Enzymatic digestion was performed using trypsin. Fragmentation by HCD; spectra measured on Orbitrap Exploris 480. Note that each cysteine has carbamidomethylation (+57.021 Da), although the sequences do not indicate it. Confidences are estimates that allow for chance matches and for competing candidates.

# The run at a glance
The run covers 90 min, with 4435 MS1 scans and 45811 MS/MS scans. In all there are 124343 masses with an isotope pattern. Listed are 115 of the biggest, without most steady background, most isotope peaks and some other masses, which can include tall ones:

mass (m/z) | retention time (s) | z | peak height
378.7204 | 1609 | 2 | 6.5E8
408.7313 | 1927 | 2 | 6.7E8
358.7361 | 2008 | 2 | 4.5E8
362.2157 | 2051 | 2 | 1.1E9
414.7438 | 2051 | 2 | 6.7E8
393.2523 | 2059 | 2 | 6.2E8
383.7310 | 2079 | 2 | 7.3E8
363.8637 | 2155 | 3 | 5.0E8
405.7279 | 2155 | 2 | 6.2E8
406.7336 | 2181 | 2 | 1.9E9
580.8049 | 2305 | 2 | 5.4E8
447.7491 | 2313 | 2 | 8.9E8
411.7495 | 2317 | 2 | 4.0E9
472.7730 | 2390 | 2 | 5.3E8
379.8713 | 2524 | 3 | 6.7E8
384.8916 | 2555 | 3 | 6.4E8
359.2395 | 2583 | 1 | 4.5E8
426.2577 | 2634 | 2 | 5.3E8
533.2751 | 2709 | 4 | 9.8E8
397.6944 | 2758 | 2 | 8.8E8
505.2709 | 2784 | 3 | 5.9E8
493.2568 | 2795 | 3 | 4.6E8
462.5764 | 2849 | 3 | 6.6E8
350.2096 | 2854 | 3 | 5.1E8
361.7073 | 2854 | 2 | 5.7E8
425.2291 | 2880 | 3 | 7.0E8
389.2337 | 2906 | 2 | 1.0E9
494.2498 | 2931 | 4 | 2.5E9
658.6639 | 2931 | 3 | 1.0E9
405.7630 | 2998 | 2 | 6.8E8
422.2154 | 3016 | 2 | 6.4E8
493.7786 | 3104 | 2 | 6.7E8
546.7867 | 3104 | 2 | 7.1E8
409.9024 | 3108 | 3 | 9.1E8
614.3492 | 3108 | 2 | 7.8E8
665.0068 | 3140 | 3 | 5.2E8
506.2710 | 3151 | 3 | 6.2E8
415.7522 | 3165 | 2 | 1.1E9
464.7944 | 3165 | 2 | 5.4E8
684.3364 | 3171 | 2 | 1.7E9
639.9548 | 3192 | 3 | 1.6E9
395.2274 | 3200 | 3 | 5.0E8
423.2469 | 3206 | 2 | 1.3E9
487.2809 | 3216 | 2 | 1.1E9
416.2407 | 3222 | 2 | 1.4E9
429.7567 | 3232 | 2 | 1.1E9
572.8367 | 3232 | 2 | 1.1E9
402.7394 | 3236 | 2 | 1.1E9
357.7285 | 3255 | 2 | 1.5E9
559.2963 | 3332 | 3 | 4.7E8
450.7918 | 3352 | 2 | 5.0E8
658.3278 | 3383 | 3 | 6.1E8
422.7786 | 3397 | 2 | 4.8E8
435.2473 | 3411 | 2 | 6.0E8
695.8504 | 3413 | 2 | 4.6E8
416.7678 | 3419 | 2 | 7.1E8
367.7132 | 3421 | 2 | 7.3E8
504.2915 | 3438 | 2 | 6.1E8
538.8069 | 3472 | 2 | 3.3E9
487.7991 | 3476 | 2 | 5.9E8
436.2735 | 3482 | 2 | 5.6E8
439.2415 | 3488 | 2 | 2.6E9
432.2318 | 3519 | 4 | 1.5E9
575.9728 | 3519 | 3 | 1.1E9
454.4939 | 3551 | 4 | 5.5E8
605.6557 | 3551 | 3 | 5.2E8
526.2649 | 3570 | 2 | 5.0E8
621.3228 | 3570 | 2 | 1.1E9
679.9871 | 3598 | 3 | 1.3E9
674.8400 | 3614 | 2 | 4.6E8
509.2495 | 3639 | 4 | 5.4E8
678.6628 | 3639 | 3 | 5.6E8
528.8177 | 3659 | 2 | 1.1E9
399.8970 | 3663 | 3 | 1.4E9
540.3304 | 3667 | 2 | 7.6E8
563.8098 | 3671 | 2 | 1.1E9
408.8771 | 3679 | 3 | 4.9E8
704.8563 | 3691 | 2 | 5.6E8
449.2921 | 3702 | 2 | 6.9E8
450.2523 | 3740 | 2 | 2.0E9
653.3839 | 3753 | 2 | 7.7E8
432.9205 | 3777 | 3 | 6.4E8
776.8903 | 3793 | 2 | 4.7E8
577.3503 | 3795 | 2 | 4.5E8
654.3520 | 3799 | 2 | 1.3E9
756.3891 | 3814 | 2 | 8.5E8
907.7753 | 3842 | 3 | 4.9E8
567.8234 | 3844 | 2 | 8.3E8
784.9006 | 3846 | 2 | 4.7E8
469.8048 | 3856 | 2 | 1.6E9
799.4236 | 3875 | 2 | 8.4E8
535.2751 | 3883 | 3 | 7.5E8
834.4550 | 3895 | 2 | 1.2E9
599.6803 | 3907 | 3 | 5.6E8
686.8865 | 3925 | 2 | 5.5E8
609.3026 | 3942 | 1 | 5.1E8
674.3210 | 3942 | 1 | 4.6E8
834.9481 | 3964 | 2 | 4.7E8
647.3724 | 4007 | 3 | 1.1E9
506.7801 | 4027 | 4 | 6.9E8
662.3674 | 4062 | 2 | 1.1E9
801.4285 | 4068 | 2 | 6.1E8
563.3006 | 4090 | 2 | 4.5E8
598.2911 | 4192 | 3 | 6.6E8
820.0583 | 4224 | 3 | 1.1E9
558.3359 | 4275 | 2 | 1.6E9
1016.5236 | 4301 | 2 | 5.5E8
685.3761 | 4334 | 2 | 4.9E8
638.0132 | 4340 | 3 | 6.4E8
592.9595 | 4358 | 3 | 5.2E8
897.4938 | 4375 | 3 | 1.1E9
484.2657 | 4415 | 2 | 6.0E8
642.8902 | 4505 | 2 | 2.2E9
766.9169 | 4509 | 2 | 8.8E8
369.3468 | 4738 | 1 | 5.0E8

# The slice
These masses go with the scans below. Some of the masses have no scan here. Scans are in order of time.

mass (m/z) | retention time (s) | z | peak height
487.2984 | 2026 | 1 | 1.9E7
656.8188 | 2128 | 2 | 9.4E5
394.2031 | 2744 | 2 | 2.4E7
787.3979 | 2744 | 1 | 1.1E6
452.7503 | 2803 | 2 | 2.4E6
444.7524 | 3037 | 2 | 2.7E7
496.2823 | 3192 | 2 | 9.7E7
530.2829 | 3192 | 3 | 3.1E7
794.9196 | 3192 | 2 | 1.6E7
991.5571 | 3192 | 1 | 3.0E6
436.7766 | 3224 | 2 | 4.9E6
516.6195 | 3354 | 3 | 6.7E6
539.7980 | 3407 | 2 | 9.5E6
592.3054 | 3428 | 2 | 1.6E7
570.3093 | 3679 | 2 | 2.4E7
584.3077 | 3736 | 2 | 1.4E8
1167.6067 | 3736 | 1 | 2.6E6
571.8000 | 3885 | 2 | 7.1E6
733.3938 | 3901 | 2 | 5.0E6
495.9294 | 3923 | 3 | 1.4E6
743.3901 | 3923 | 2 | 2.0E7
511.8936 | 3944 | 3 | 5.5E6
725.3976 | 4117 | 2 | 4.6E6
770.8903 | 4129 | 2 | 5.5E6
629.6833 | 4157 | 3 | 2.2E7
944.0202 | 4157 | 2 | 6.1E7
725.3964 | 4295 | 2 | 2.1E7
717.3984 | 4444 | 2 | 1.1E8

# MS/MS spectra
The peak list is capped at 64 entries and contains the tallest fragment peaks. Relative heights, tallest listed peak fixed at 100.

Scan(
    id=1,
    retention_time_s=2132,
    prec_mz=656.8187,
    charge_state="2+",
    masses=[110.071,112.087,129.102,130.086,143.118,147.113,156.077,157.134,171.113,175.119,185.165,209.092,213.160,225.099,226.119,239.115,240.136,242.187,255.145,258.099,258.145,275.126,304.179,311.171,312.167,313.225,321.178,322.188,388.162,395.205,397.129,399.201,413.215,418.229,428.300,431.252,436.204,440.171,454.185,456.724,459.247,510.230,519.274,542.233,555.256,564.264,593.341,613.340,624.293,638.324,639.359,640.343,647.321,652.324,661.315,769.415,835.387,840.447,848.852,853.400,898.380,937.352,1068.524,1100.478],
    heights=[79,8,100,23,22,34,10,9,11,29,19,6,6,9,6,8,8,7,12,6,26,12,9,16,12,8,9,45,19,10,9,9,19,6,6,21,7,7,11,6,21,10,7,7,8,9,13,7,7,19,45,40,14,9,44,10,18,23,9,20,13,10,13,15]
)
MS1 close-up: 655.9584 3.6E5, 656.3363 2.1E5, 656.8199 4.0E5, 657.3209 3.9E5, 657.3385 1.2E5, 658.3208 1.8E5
Ranking: no confident match

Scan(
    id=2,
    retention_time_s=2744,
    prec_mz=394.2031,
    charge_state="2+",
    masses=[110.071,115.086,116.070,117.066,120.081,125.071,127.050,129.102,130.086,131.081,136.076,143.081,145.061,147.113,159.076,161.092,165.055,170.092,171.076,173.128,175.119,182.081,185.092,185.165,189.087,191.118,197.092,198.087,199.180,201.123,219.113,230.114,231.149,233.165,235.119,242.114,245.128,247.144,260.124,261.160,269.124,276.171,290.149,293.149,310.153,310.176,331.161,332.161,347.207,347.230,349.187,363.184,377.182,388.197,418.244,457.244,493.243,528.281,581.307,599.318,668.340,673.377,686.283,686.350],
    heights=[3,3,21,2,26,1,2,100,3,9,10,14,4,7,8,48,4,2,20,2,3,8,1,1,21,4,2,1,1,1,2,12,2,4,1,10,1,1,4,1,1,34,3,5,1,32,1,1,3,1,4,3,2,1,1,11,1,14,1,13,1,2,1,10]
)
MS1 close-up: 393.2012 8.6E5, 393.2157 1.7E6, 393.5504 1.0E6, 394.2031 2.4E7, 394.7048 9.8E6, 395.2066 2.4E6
Ranking:
#1 TSAAFKY (0.99)
What each peak is:
182.081 y1
310.176 y2
457.244 y3
528.281 y4
599.318 y5
686.350 y6
189.087 b2
260.124 b3
331.161 b4
293.149 y2-NH3
668.340 y6-H2O
171.076 b2-H2O
242.114 b3-H2O
161.092 a2
115.086 int AA-CO
131.081 int SA-CO
143.081 int AA
159.076 int SA
191.118 int AF-CO
219.113 int AF
230.114 int SAA
276.171 int FK
290.149 int AAF
347.207 int AFK
377.182 int SAAF
418.244 int AAFK
120.081 immonium F
136.076 immonium Y

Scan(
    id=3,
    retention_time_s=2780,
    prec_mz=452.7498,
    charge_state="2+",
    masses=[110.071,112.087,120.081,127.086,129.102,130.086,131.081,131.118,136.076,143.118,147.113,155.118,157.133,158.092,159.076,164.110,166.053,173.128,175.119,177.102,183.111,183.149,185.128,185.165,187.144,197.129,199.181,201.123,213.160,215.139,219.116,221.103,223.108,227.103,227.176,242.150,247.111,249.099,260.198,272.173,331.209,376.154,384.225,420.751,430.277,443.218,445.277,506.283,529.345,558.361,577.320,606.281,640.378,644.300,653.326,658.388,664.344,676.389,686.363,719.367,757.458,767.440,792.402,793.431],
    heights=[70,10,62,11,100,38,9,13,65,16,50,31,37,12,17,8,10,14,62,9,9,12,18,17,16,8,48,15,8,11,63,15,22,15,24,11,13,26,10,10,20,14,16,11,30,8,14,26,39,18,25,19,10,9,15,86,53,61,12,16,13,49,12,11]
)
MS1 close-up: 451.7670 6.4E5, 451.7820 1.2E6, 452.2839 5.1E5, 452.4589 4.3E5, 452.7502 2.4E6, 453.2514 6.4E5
Ranking:
#1 M(+15.99)VEVVGVR (0.99)
What each peak is:
175.119 y1
331.209 y3
430.277 y4
529.345 y5
658.388 y6
757.458 y7
247.111 b2
376.154 b3
158.092 y1-NH3
640.378 y6-H2O
183.111 b2-CH4SO
219.116 a2
420.751 precursor-CH4SO 2+
112.087 immonium R-NH3

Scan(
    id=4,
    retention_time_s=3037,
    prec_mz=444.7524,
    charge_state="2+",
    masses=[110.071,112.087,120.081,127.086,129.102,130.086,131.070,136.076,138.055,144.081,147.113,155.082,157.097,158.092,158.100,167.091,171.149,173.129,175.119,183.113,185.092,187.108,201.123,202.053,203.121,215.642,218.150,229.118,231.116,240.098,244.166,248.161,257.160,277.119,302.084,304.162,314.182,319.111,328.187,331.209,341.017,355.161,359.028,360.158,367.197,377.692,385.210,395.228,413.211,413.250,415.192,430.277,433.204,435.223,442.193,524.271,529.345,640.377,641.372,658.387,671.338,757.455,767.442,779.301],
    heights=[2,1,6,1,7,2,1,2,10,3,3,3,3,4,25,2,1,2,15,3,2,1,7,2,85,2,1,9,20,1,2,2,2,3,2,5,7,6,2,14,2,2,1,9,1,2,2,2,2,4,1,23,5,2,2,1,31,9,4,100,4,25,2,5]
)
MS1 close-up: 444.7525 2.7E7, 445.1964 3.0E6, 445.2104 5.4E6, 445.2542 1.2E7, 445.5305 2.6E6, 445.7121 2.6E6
Relative to scan 3, the neutral mass is about 15.99 Da lighter. The peaks in common include that scan's y1, y3, y4, y5, y6 and y7. Moved by the same mass: scan 3's b2 to 231.116, b3 to 360.158.
Ranking:
#1 MVEVVGVR (0.99)
What each peak is:
175.119 y1
331.209 y3
430.277 y4
215.642 y4 2+
529.345 y5
658.387 y6
757.455 y7
231.116 b2
360.158 b3
158.092 y1-NH3
257.160 y2-NH3
314.182 y3-NH3
413.250 y4-NH3
640.377 y6-H2O
203.121 a2
129.102 int VG-CO
157.097 int VG
201.123 int VE-CO
229.118 int VE
328.187 int VEV
385.210 int EVVG
112.087 immonium R-NH3

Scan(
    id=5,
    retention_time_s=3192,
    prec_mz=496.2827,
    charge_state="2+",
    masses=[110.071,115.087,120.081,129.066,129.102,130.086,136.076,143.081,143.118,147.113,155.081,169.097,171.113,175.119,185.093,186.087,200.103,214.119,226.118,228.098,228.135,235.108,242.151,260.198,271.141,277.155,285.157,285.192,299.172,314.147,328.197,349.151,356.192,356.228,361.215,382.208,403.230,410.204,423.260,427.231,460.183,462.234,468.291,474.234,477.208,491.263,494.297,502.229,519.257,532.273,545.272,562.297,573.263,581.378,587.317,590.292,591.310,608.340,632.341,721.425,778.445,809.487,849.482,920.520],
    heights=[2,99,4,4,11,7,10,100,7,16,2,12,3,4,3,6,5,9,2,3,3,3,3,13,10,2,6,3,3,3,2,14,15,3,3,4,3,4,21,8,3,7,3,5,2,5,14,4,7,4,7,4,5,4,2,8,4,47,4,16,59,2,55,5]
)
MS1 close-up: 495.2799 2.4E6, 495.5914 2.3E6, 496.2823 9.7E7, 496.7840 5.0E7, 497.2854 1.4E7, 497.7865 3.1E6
Ranking:
#1 AAAGINAYLK (0.99)
What each peak is:
147.113 y1
260.198 y2
423.260 y3
494.297 y4
608.340 y5
721.425 y6
361.215 y6 2+
778.445 y7
849.482 y8
920.520 y9
143.081 b2
214.119 b3
271.141 b4
129.102 y1-H2O
130.086 y1-NH3
591.310 y5-NH3
115.087 a2
129.066 int AG
143.118 int GI-CO
171.113 int GI
186.087 int NA
200.103 int AAG
228.135 int IN
235.108 int AY
242.151 int AGI
277.155 int YL
285.157 int GIN
299.172 int INA
349.151 int NAY
356.192 int AGIN
462.234 int INAY
136.076 immonium Y

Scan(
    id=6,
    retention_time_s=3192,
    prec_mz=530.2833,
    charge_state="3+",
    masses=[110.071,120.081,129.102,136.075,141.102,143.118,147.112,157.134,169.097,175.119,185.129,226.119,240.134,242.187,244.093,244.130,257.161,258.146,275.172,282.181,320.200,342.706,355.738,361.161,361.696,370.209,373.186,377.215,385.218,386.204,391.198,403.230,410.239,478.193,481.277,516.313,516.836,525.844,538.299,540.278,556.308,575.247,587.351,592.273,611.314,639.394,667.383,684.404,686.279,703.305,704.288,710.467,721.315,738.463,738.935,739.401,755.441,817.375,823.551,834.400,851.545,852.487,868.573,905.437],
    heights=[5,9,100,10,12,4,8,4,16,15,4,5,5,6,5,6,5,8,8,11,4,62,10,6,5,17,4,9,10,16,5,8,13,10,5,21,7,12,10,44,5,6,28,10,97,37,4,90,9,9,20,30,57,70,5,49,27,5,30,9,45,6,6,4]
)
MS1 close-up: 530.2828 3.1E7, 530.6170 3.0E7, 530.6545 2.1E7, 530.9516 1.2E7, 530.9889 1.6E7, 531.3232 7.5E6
Ranking:
#1 DKFSNEIAPALQQK (0.99)
What each peak is:
147.112 y1
275.172 y2
403.230 y3
516.313 y4
587.351 y5
684.404 y6
342.706 y6 2+
755.441 y7
556.308 y10 2+
244.130 b2
391.198 b3
592.273 b5
721.315 b6
361.161 b6 2+
834.400 b7
905.437 b8
129.102 y1-H2O
257.161 y2-H2O
258.146 y2-NH3
385.218 y3-H2O
386.204 y3-NH3
667.383 y6-NH3
226.119 b2-H2O
373.186 b3-H2O
575.247 b5-NH3
703.305 b6-H2O
704.288 b6-NH3
817.375 b7-NH3
240.134 int APA
282.181 int IAP
370.209 int LQQ
410.239 int PALQ
478.193 int FSNE
538.299 int PALQQ
120.081 immonium F
Probably co-isolated: INRVVGVIKAYTTR, charge 3, m/z 530.65; its peaks: y1 175.119, y3 377.215, y4 540.278, y5 611.314, b6 639.394, b7 738.463, b8 851.545

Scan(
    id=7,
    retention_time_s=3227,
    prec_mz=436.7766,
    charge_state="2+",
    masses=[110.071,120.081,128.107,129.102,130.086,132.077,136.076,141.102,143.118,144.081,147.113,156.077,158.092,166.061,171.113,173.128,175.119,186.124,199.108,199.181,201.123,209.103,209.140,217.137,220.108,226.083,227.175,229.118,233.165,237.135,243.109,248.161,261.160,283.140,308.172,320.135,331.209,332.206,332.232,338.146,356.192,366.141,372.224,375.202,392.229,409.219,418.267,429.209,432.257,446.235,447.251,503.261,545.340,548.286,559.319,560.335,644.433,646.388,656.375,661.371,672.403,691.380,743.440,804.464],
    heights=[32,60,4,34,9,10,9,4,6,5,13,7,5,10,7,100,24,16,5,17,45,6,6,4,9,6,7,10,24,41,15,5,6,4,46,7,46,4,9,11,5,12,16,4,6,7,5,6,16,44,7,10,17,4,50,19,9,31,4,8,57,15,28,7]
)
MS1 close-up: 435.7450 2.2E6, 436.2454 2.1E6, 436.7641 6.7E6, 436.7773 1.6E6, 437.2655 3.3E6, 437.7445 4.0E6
Ranking:
#1 VELIAVTK (0.50)
What each peak is:
147.113 y1
248.161 y2
418.267 y4
644.433 y6
229.118 b2
129.102 y1-H2O
130.086 y1-NH3
201.123 a2
Probably co-isolated: MPTISGLR, charge 2, m/z 437.74; its peaks: y1 175.119, y4 432.257, y5 545.340, y6 646.388, y7 743.440

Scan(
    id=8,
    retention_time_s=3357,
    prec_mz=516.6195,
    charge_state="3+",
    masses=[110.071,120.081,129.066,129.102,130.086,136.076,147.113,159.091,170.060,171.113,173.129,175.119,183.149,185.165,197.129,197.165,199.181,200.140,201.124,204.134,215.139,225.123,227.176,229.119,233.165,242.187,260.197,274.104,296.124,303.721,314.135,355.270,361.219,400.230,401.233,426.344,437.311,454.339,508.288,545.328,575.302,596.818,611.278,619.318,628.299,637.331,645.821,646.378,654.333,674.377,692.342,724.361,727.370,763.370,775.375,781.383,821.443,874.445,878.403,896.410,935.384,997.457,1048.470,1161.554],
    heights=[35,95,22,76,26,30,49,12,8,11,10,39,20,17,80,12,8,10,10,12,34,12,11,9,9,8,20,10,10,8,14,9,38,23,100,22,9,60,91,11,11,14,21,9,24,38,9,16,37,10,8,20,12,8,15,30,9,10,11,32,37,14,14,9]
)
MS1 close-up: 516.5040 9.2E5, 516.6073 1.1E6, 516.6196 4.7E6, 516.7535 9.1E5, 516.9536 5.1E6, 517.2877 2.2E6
Ranking:
#1 KILVPTDGSEFSVR (0.99)
What each peak is:
175.119 y1
361.219 y3
508.288 y4
637.331 y5
724.361 y6
781.383 y7
896.410 y8
997.457 y9
242.187 b2
355.270 b3
454.339 b4
619.318 y5-H2O
763.370 y7-H2O
878.403 y8-H2O
437.311 b4-NH3
426.344 a4
274.104 int TDG
296.124 int PTD-H2O
314.135 int PTD
120.081 immonium F
Probably co-isolated: VDRQEVFVELEGK, charge 3, m/z 516.61; its peaks: y1 147.113, y2 204.134, y5 575.302, b6 727.370, y7 821.443, b7 874.445

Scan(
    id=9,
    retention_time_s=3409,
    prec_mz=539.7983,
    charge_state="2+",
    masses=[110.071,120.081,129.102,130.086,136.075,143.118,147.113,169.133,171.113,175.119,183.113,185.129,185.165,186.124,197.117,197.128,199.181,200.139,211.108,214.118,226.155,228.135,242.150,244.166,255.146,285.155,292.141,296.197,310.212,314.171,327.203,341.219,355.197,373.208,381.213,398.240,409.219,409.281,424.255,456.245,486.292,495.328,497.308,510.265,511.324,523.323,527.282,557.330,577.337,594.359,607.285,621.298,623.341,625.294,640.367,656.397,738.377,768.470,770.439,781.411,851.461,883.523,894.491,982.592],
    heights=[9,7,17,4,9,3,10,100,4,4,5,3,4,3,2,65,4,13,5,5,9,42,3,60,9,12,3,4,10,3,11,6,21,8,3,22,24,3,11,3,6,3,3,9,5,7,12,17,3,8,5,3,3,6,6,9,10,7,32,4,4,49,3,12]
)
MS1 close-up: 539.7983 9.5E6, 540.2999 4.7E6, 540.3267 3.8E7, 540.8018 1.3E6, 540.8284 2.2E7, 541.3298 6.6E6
Ranking:
#1 INIIDTPGHV (0.99)
What each peak is:
255.146 y2
409.219 y4
510.265 y5
625.294 y6
738.377 y7
851.461 y8
228.135 b2
341.219 b3
607.285 y6-H2O
211.108 b2-NH3
200.139 a2
110.071 immonium H

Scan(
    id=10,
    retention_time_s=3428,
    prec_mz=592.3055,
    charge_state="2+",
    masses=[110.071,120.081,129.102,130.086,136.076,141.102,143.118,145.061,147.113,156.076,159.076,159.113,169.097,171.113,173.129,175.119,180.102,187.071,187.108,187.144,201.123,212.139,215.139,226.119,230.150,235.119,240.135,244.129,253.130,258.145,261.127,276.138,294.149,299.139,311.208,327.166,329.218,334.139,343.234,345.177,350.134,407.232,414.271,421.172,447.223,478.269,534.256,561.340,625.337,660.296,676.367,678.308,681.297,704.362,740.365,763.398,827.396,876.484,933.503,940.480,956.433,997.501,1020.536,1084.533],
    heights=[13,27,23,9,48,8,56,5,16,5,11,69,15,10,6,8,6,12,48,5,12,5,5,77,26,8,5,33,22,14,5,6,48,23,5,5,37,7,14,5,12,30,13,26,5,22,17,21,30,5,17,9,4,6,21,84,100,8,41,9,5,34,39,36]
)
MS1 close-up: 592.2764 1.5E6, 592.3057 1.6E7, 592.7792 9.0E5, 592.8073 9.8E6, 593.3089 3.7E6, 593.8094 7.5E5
Ranking:
#1 VSGISDFALM(+15.99)K (0.99)
What each peak is:
147.113 y1
294.149 y2
407.232 y3
478.269 y4
625.337 y5
740.365 y6
827.396 y7
940.480 y8
997.501 y9
1084.533 y10
187.108 b2
244.129 b3
129.102 y1-H2O
130.086 y1-NH3
230.150 y2-CH4SO
276.138 y2-H2O
343.234 y3-CH4SO
414.271 y4-CH4SO
561.340 y5-CH4SO
676.367 y6-CH4SO
763.398 y7-CH4SO
876.484 y8-CH4SO
933.503 y9-CH4SO
1020.536 y10-CH4SO
534.256 y10-NH3 2+
169.097 b2-H2O
226.119 b3-H2O
159.113 a2
143.118 int GI-CO
145.061 int SG
171.113 int GI
173.129 int IS-CO
201.123 int IS
240.135 int SGI-H2O
258.145 int SGI
261.127 int LM(+15.99)
334.139 int DFA
345.177 int SGIS
350.134 int SDF
421.172 int SDFA
447.223 int DFAL
120.081 immonium F

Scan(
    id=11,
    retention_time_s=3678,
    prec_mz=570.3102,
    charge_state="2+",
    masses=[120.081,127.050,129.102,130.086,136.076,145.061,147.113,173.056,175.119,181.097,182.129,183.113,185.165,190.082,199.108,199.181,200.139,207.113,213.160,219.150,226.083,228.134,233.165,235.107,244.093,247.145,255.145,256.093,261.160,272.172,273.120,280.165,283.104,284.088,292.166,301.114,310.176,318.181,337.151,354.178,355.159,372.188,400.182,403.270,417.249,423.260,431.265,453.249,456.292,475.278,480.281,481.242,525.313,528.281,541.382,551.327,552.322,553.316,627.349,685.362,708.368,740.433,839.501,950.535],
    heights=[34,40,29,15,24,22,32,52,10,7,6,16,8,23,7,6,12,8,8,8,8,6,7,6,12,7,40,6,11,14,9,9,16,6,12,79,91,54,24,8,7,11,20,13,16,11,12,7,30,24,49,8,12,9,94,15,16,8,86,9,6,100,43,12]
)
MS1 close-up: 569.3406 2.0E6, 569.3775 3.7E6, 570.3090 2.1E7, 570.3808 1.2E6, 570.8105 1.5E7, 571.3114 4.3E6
Ranking:
#1 GDQVIFGIYK (0.99)
What each peak is:
147.113 y1
310.176 y2
423.260 y3
480.281 y4
627.349 y5
740.433 y6
839.501 y7
173.056 b2
301.114 b3
400.182 b4
129.102 y1-H2O
130.086 y1-NH3
292.166 y2-H2O
950.535 y8-NH3
283.104 b3-H2O
284.088 b3-NH3
145.061 a2
273.120 a3
372.188 a4
185.165 int VI-CO
200.139 int QV-CO
213.160 int VI
228.134 int QV
233.165 int IF-CO
244.093 int DQ
261.160 int IF
318.181 int IFG
417.249 int VIFG
431.265 int IFGI
481.242 int FGIY
120.081 immonium F
136.076 immonium Y

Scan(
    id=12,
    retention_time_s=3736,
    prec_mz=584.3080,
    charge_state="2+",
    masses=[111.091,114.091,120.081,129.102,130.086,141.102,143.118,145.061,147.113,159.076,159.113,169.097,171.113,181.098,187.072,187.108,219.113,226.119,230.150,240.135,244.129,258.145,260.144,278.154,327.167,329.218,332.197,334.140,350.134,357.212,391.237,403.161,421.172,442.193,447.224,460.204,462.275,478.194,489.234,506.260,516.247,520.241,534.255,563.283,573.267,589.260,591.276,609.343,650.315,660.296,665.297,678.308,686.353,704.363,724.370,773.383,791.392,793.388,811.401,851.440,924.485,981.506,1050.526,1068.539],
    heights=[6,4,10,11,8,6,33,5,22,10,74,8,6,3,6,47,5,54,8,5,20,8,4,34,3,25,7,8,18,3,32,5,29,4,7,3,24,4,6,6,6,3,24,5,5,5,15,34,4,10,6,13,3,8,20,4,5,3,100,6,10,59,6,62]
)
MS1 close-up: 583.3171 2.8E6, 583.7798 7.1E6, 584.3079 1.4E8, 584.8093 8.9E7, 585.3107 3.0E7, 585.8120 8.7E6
Against scan 10, the neutral mass is about 16.00 Da lighter. Shared peaks include that scan's b2, b3 and y1. Moved by the same mass: scan 10's y2 to 278.154, y3 to 391.237, y4 to 462.275, y5 to 609.343, y6 to 724.370.
Ranking:
#1 VSGISDFALMK (0.99)
What each peak is:
147.113 y1
278.154 y2
391.237 y3
462.275 y4
609.343 y5
724.370 y6
811.401 y7
924.485 y8
981.506 y9
1068.539 y10
187.108 b2
244.129 b3
357.212 b4
129.102 y1-H2O
130.086 y1-NH3
260.144 y2-H2O
793.388 y7-H2O
1050.526 y10-H2O
169.097 b2-H2O
226.119 b3-H2O
159.113 a2
329.218 a4
143.118 int GI-CO
145.061 int SG
171.113 int GI
219.113 int FA
240.135 int SGI-H2O
258.145 int SGI
332.197 int FAL
334.140 int DFA
350.134 int SDF
421.172 int SDFA
447.224 int DFAL
120.081 immonium F

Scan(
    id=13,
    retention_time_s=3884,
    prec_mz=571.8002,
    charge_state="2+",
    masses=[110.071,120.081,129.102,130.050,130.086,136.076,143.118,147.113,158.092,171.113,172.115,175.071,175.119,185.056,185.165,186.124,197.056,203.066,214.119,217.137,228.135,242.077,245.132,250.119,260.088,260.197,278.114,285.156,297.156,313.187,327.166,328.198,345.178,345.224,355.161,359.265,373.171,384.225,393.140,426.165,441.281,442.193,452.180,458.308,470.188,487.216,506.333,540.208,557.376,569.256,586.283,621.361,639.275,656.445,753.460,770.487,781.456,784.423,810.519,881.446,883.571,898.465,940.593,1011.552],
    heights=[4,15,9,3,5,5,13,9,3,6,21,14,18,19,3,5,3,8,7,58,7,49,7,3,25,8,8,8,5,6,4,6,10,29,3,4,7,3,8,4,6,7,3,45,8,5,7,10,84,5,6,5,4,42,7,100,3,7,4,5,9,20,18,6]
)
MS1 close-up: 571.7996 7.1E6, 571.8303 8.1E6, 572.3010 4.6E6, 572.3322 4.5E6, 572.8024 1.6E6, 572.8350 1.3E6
Ranking:
#1 MLNYDFVLK (0.99)
What each peak is:
147.113 y1
260.197 y2
359.265 y3
506.333 y4
621.361 y5
784.423 y6
898.465 y7
1011.552 y8
245.132 b2
129.102 y1-H2O
130.086 y1-NH3
881.446 y7-NH3
217.137 a2
120.081 immonium F
136.076 immonium Y

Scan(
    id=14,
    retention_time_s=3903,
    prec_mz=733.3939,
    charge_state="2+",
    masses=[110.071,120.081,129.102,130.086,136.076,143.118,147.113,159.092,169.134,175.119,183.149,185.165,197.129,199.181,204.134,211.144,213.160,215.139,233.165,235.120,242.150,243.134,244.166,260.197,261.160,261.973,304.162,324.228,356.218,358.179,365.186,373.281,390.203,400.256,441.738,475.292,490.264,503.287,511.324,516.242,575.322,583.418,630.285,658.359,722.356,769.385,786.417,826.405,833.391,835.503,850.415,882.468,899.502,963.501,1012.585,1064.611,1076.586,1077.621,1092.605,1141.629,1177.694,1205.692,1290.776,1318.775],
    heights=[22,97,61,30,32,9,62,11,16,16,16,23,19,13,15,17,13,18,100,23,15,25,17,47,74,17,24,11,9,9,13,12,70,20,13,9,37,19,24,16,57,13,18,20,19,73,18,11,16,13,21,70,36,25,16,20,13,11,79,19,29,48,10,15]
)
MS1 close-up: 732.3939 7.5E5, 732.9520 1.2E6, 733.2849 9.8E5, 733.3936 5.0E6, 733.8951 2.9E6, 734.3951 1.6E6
Ranking:
#1 FLEIIQM(+15.99)PLM(+15.99)AK (0.99)
What each peak is:
147.113 y1
365.186 y3
575.322 y5
722.356 y6
850.415 y7
963.501 y8
1076.586 y9
261.160 b2
390.203 b3
503.287 b4
129.102 y1-H2O
130.086 y1-NH3
511.324 y5-CH4SO
658.359 y6-CH4SO
786.417 y7-CH4SO
833.391 y7-NH3
899.502 y8-CH4SO
1012.585 y9-CH4SO
1141.629 y10-CH4SO
233.165 a2
475.292 a4
356.218 int LEI
358.179 int M(+15.99)PL
120.081 immonium F

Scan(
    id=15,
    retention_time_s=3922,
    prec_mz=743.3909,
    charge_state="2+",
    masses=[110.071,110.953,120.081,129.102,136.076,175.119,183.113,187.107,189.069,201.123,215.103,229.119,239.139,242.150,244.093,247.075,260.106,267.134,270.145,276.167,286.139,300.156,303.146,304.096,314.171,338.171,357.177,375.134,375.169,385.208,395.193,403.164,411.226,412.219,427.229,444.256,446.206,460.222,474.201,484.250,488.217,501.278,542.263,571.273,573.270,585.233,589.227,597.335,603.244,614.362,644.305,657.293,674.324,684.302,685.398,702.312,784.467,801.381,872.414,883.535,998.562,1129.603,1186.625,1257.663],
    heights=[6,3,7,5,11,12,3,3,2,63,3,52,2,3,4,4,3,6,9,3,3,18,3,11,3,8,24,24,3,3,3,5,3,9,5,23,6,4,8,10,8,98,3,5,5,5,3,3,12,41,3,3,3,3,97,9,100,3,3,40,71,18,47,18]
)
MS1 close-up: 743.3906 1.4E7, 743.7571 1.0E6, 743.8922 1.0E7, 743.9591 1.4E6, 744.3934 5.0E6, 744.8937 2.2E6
Ranking:
#1 DLAGMDVVAIGPATR (0.99)
What each peak is:
175.119 y1
276.167 y2
444.256 y4
501.278 y5
614.362 y6
685.398 y7
784.467 y8
883.535 y9
998.562 y10
1129.603 y11
1186.625 y12
1257.663 y13
229.119 b2
300.156 b3
357.177 b4
488.217 b5
603.244 b6
702.312 b7
801.381 b8
872.414 b9
427.229 y4-NH3
484.250 y5-NH3
597.335 y6-NH3
585.233 b6-H2O
684.302 b7-H2O
201.123 a2
460.222 a5
187.107 int DV-CO
189.069 int GM
215.103 int DV
242.150 int LAG
247.075 int MD
260.106 int AGM
270.145 int PAT
304.096 int GMD
314.171 int DVV
375.134 int AGMD
385.208 int DVVA
403.164 int GMDV

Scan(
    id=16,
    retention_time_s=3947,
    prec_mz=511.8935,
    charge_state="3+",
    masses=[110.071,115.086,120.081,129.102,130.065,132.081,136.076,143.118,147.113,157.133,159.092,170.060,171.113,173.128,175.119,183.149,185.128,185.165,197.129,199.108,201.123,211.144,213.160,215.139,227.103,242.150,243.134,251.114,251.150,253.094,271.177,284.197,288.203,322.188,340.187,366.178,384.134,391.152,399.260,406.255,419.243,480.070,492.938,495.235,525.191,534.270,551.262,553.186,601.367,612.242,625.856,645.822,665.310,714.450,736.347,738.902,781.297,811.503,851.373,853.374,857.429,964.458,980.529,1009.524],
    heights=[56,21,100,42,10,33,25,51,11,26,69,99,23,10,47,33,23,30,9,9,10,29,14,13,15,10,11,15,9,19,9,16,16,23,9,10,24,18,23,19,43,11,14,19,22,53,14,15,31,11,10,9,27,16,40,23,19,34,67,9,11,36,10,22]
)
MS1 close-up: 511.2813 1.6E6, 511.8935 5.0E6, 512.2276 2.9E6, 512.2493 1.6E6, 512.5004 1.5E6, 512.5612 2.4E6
Ranking:
#1 WMDHLDAMDMLR (0.99)
What each peak is:
175.119 y1
288.203 y2
419.243 y3
534.270 y4
665.310 y5
736.347 y6
851.373 y7
964.458 y8
551.262 y9 2+
271.177 y2-NH3
366.178 int DHL
384.134 int MDH
110.071 immonium H
159.092 immonium W

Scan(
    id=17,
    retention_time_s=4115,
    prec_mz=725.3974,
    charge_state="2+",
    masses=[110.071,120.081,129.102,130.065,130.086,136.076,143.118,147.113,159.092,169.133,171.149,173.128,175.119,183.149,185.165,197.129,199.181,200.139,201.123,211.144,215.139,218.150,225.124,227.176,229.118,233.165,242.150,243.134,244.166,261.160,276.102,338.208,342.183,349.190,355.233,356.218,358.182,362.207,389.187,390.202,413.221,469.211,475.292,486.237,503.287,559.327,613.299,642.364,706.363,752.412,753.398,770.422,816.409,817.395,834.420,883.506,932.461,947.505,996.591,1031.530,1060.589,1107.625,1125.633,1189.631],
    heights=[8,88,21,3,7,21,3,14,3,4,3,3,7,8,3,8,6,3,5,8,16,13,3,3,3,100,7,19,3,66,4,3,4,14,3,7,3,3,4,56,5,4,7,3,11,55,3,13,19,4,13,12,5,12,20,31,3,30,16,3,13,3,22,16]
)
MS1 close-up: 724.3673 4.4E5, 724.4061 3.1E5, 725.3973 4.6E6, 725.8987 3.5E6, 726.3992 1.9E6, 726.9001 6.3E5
Relative to scan 14, this peptide measures about 15.99 Da lighter. Recurring here: scan 14's b2, b3, b4 and y1. Moved by the same mass: that scan's y3 to 349.190, y5 to 559.327, y6 to 706.363, y7 to 834.420, y8 to 947.505.
Ranking:
#1 FLEIIQM(+15.99)PLMAK (0.99)
What each peak is:
147.113 y1
218.150 y2
349.190 y3
559.327 y5
706.363 y6
834.420 y7
947.505 y8
1060.589 y9
1189.631 y10
261.160 b2
390.202 b3
503.287 b4
129.102 y1-H2O
130.086 y1-NH3
200.139 y2-H2O
201.123 y2-NH3
642.364 y6-CH4SO
770.422 y7-CH4SO
817.395 y7-NH3
883.506 y8-CH4SO
996.591 y9-CH4SO
1125.633 y10-CH4SO
233.165 a2
362.207 a3
475.292 a4
183.149 int PL-CO
199.181 int II-CO
211.144 int PL
215.139 int LE-CO
225.124 int LE-H2O
227.176 int II
242.150 int IQ
243.134 int LE
276.102 int QM(+15.99)
338.208 int LEI-H2O
342.183 int PLM
355.233 int IIQ
356.218 int LEI
358.182 int M(+15.99)PL
389.187 int IQM(+15.99)
413.221 int PLMA
486.237 int IQM(+15.99)P
120.081 immonium F

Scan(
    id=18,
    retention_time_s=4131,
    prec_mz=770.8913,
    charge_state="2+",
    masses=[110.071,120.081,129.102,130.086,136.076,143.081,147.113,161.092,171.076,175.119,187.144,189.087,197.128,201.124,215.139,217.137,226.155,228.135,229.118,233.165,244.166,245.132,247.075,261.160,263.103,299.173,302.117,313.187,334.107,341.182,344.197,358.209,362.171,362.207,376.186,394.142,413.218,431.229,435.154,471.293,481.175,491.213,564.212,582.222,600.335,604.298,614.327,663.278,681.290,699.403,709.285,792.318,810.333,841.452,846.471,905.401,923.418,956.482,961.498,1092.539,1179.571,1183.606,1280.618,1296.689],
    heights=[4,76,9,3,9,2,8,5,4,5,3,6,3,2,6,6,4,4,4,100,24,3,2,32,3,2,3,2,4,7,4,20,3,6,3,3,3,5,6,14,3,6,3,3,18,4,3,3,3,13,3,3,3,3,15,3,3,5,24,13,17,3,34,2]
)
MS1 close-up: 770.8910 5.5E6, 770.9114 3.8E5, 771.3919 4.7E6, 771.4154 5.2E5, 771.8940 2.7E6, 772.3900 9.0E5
Ranking:
#1 FITSMDFVELNPK (0.99)
What each peak is:
147.113 y1
244.166 y2
358.209 y3
471.293 y4
600.335 y5
699.403 y6
846.471 y7
961.498 y8
1092.539 y9
1179.571 y10
1280.618 y11
261.160 b2
362.207 b3
129.102 y1-H2O
130.086 y1-NH3
226.155 y2-H2O
341.182 y3-NH3
344.197 b3-H2O
431.229 b4-H2O
233.165 a2
161.092 int TS-CO
171.076 int TS-H2O
187.144 int IT-CO
189.087 int TS
197.128 int IT-H2O
201.124 int VE-CO
215.139 int IT
228.135 int LN
229.118 int VE
247.075 int MD
263.103 int DF
334.107 int SMD
362.171 int DFV
376.186 int FVE
394.142 int MDF
435.154 int TSMD
481.175 int SMDF
491.213 int DFVE
120.081 immonium F

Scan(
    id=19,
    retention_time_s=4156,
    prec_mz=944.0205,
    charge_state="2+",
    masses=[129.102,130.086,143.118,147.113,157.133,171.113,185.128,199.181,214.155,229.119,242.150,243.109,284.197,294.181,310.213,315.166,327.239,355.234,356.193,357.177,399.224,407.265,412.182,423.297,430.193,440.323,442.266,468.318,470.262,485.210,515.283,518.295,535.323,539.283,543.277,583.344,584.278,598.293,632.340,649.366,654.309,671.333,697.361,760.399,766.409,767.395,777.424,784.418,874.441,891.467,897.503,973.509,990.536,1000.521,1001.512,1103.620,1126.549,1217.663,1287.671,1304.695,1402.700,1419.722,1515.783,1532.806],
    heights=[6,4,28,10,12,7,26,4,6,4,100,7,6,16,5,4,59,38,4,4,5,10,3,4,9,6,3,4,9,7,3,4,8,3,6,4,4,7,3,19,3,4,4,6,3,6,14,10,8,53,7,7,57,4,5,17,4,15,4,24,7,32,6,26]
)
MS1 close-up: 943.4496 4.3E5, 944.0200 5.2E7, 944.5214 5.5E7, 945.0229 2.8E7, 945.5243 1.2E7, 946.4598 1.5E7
Ranking:
#1 IAGILDSNIVNQNQLFK (0.99)
What each peak is:
147.113 y1
294.181 y2
407.265 y3
535.323 y4
649.366 y5
777.424 y6
891.467 y7
990.536 y8
1103.620 y9
1217.663 y10
1304.695 y11
1419.722 y12
1532.806 y13
185.128 b2
242.150 b3
355.234 b4
468.318 b5
583.344 b6
784.418 b8
897.503 b9
129.102 y1-H2O
130.086 y1-NH3
518.295 y4-NH3
632.340 y5-NH3
760.399 y6-NH3
874.441 y7-NH3
973.509 y8-NH3
1287.671 y11-NH3
1402.700 y12-NH3
1515.783 y13-NH3
766.409 b8-H2O
767.395 b8-NH3
157.133 a2
214.155 a3
327.239 a4
440.323 a5
143.118 int GI-CO
171.113 int GI
229.119 int LD
243.109 int NQ
284.197 int GIL
315.166 int SNI
356.193 int NQL
399.224 int GILD
430.193 int LDSN
485.210 int NQNQ

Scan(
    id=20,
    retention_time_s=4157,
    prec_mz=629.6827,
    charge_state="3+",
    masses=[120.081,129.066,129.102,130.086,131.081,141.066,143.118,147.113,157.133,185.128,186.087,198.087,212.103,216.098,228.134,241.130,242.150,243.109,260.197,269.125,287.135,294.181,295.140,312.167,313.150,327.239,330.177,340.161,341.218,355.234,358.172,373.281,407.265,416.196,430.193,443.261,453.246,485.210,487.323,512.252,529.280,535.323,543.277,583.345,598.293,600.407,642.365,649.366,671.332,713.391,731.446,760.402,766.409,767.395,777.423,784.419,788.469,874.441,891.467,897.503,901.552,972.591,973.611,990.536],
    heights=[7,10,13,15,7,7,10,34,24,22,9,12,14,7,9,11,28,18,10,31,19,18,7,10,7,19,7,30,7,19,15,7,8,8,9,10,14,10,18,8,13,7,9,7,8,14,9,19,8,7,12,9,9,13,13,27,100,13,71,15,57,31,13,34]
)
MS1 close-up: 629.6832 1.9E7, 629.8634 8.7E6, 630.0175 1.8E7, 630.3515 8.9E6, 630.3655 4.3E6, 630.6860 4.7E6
Same neutral mass as scan 19, in a different charge state and at about the same time. Recurring here: that scan's y1, y2, y3, y4, y5, y6, y7 and y8.
Ranking:
#1 IAGILDSNIVNQNQLFK (0.99)
What each peak is:
147.113 y1
294.181 y2
407.265 y3
535.323 y4
649.366 y5
777.423 y6
891.467 y7
990.536 y8
185.128 b2
242.150 b3
355.234 b4
583.345 b6
784.419 b8
897.503 b9
129.102 y1-H2O
130.086 y1-NH3
760.402 y6-NH3
874.441 y7-NH3
766.409 b8-H2O
767.395 b8-NH3
157.133 a2
327.239 a4
430.193 int LDSN
485.210 int NQNQ
120.081 immonium F
Probably co-isolated: AGGTALGMINLLK, charge 2, m/z 629.86; its peaks: b2 129.066, b3 186.087, y2 260.197, b4 287.135, b5 358.172, y3 373.281, y4 487.323, y5 600.407, y6 731.446, y7 788.469, y8 901.552, y9 972.591

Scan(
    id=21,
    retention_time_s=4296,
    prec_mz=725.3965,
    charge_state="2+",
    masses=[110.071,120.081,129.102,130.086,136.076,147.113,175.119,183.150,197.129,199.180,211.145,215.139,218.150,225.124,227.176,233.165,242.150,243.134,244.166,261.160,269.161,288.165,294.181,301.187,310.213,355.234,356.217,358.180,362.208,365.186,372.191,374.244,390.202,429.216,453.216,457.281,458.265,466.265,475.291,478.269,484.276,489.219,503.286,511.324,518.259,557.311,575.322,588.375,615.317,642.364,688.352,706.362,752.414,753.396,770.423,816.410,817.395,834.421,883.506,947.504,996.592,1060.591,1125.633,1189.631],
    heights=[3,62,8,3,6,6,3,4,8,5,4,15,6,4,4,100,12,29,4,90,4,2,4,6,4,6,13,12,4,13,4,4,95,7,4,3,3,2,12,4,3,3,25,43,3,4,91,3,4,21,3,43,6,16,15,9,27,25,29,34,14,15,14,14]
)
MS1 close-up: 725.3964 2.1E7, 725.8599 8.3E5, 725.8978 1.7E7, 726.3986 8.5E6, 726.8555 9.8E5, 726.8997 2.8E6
Same precursor as scan 17, but 3 min later. A modification may sit on another residue here, which would move the fragments between the two sites. Recurring here: that scan's b4, y1, y2, y6, y7, y8, y9 and y10.
Ranking:
#1 FLEIIQMPLM(+15.99)AK (0.99)
What each peak is:
147.113 y1
218.150 y2
365.186 y3
478.269 y4
575.322 y5
706.362 y6
834.421 y7
947.504 y8
1060.591 y9
1189.631 y10
261.160 b2
390.202 b3
503.286 b4
129.102 y1-H2O
130.086 y1-NH3
301.187 y3-CH4SO
511.324 y5-CH4SO
642.364 y6-CH4SO
770.423 y7-CH4SO
817.395 y7-NH3
883.506 y8-CH4SO
996.592 y9-CH4SO
1125.633 y10-CH4SO
372.191 b3-H2O
233.165 a2
362.208 a3
475.291 a4
183.150 int PL-CO
199.180 int II-CO
211.145 int PL
215.139 int LE-CO
225.124 int LE-H2O
227.176 int II
242.150 int IQ
243.134 int LE
355.234 int IIQ
356.217 int LEI
358.180 int PLM(+15.99)
429.216 int PLM(+15.99)A
484.276 int EIIQ
489.219 int MPLM(+15.99)
120.081 immonium F

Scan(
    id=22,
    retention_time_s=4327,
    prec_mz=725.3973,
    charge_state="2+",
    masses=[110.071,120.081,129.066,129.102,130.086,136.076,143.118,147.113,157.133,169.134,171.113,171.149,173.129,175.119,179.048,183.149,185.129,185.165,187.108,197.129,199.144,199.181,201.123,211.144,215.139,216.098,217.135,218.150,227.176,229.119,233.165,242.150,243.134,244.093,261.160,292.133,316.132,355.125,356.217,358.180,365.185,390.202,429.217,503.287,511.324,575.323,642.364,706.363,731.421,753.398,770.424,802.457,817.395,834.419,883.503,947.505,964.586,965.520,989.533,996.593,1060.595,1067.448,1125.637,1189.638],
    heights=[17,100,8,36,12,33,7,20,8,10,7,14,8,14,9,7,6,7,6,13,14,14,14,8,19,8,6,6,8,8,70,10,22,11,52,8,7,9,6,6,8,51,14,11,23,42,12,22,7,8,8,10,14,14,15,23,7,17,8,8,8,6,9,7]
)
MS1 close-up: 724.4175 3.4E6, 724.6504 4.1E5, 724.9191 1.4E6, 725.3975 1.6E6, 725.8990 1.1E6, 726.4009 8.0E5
Same precursor as scan 17, but 4 min later. A modification may sit on another residue here, which would move the fragments between the two sites. Shared peaks include scan 17's b4, y1, y2, y6, y7, y8, y9 and y10.
Ranking:
#1 FLEIIQMPLM(+15.99)AK (0.99)
What each peak is:
147.113 y1
218.150 y2
365.185 y3
575.323 y5
706.363 y6
834.419 y7
947.505 y8
1060.595 y9
1189.638 y10
261.160 b2
390.202 b3
503.287 b4
129.102 y1-H2O
130.086 y1-NH3
201.123 y2-NH3
511.324 y5-CH4SO
642.364 y6-CH4SO
770.424 y7-CH4SO
817.395 y7-NH3
883.503 y8-CH4SO
996.593 y9-CH4SO
1125.637 y10-CH4SO
233.165 a2
183.149 int PL-CO
199.181 int II-CO
211.144 int PL
215.139 int LE-CO
227.176 int II
242.150 int IQ
243.134 int LE
356.217 int LEI
358.180 int PLM(+15.99)
429.217 int PLM(+15.99)A
120.081 immonium F

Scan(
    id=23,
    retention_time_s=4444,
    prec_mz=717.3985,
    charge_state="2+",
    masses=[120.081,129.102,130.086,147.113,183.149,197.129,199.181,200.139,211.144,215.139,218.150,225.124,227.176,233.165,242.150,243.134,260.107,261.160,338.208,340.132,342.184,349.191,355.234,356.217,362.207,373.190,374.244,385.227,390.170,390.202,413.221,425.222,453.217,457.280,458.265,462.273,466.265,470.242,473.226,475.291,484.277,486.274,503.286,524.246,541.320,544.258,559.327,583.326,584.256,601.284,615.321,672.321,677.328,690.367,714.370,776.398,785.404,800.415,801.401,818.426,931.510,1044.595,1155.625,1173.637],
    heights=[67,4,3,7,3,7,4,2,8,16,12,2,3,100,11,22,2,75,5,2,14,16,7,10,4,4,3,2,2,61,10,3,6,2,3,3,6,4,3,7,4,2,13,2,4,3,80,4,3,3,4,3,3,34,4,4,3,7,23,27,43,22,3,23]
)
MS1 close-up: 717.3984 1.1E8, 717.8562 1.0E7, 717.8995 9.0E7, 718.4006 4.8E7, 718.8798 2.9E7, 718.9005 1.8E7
Compared with scan 21, the neutral mass is about 16.00 Da lighter. Recurring here: scan 21's b2, b3, b4, y1 and y2. Moved by the same mass: scan 21's y3 to 349.191, y4 to 462.273, y5 to 559.327, y6 to 690.367, y7 to 818.426.
Ranking:
#1 FLEIIQMPLMAK (0.99)
What each peak is:
147.113 y1
218.150 y2
349.191 y3
462.273 y4
559.327 y5
690.367 y6
818.426 y7
931.510 y8
1044.595 y9
1173.637 y10
261.160 b2
390.202 b3
503.286 b4
129.102 y1-H2O
130.086 y1-NH3
200.139 y2-H2O
801.401 y7-NH3
1155.625 y10-H2O
233.165 a2
362.207 a3
475.291 a4
183.149 int PL-CO
199.181 int II-CO
211.144 int PL
215.139 int LE-CO
225.124 int LE-H2O
227.176 int II
242.150 int IQ
243.134 int LE
260.107 int QM
338.208 int LEI-H2O
342.184 int MPL
355.234 int IIQ
356.217 int LEI
373.190 int IQM
413.221 int PLMA
470.242 int IQMP
473.226 int MPLM
484.277 int EIIQ
486.274 int IIQM
120.081 immonium F

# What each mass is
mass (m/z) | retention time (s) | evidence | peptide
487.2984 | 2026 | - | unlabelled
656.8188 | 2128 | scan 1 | unlabelled
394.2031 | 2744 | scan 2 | TSAAFKY
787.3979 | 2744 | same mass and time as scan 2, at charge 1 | TSAAFKY
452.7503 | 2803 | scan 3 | M(+15.99)VEVVGVR
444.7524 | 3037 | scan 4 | MVEVVGVR
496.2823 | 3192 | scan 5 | AAAGINAYLK
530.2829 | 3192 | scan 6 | DKFSNEIAPALQQK
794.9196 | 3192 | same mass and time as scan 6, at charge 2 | DKFSNEIAPALQQK
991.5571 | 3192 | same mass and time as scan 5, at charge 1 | AAAGINAYLK
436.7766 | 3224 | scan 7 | VELIAVTK (uncertain)
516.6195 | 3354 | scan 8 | KILVPTDGSEFSVR
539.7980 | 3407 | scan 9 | INIIDTPGHV
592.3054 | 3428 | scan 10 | VSGISDFALM(+15.99)K
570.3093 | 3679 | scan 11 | GDQVIFGIYK
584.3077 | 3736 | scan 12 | VSGISDFALMK
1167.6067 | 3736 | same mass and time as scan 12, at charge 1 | VSGISDFALMK
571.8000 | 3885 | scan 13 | MLNYDFVLK
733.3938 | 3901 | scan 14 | FLEIIQM(+15.99)PLM(+15.99)AK
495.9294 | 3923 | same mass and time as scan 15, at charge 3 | DLAGMDVVAIGPATR
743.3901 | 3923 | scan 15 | DLAGMDVVAIGPATR
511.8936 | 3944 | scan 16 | WMDHLDAMDMLR
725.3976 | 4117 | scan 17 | FLEIIQM(+15.99)PLMAK
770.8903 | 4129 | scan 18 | FITSMDFVELNPK
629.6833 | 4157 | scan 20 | IAGILDSNIVNQNQLFK
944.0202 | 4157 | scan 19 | IAGILDSNIVNQNQLFK
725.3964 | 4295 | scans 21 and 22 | FLEIIQMPLM(+15.99)AK
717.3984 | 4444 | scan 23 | FLEIIQMPLMAK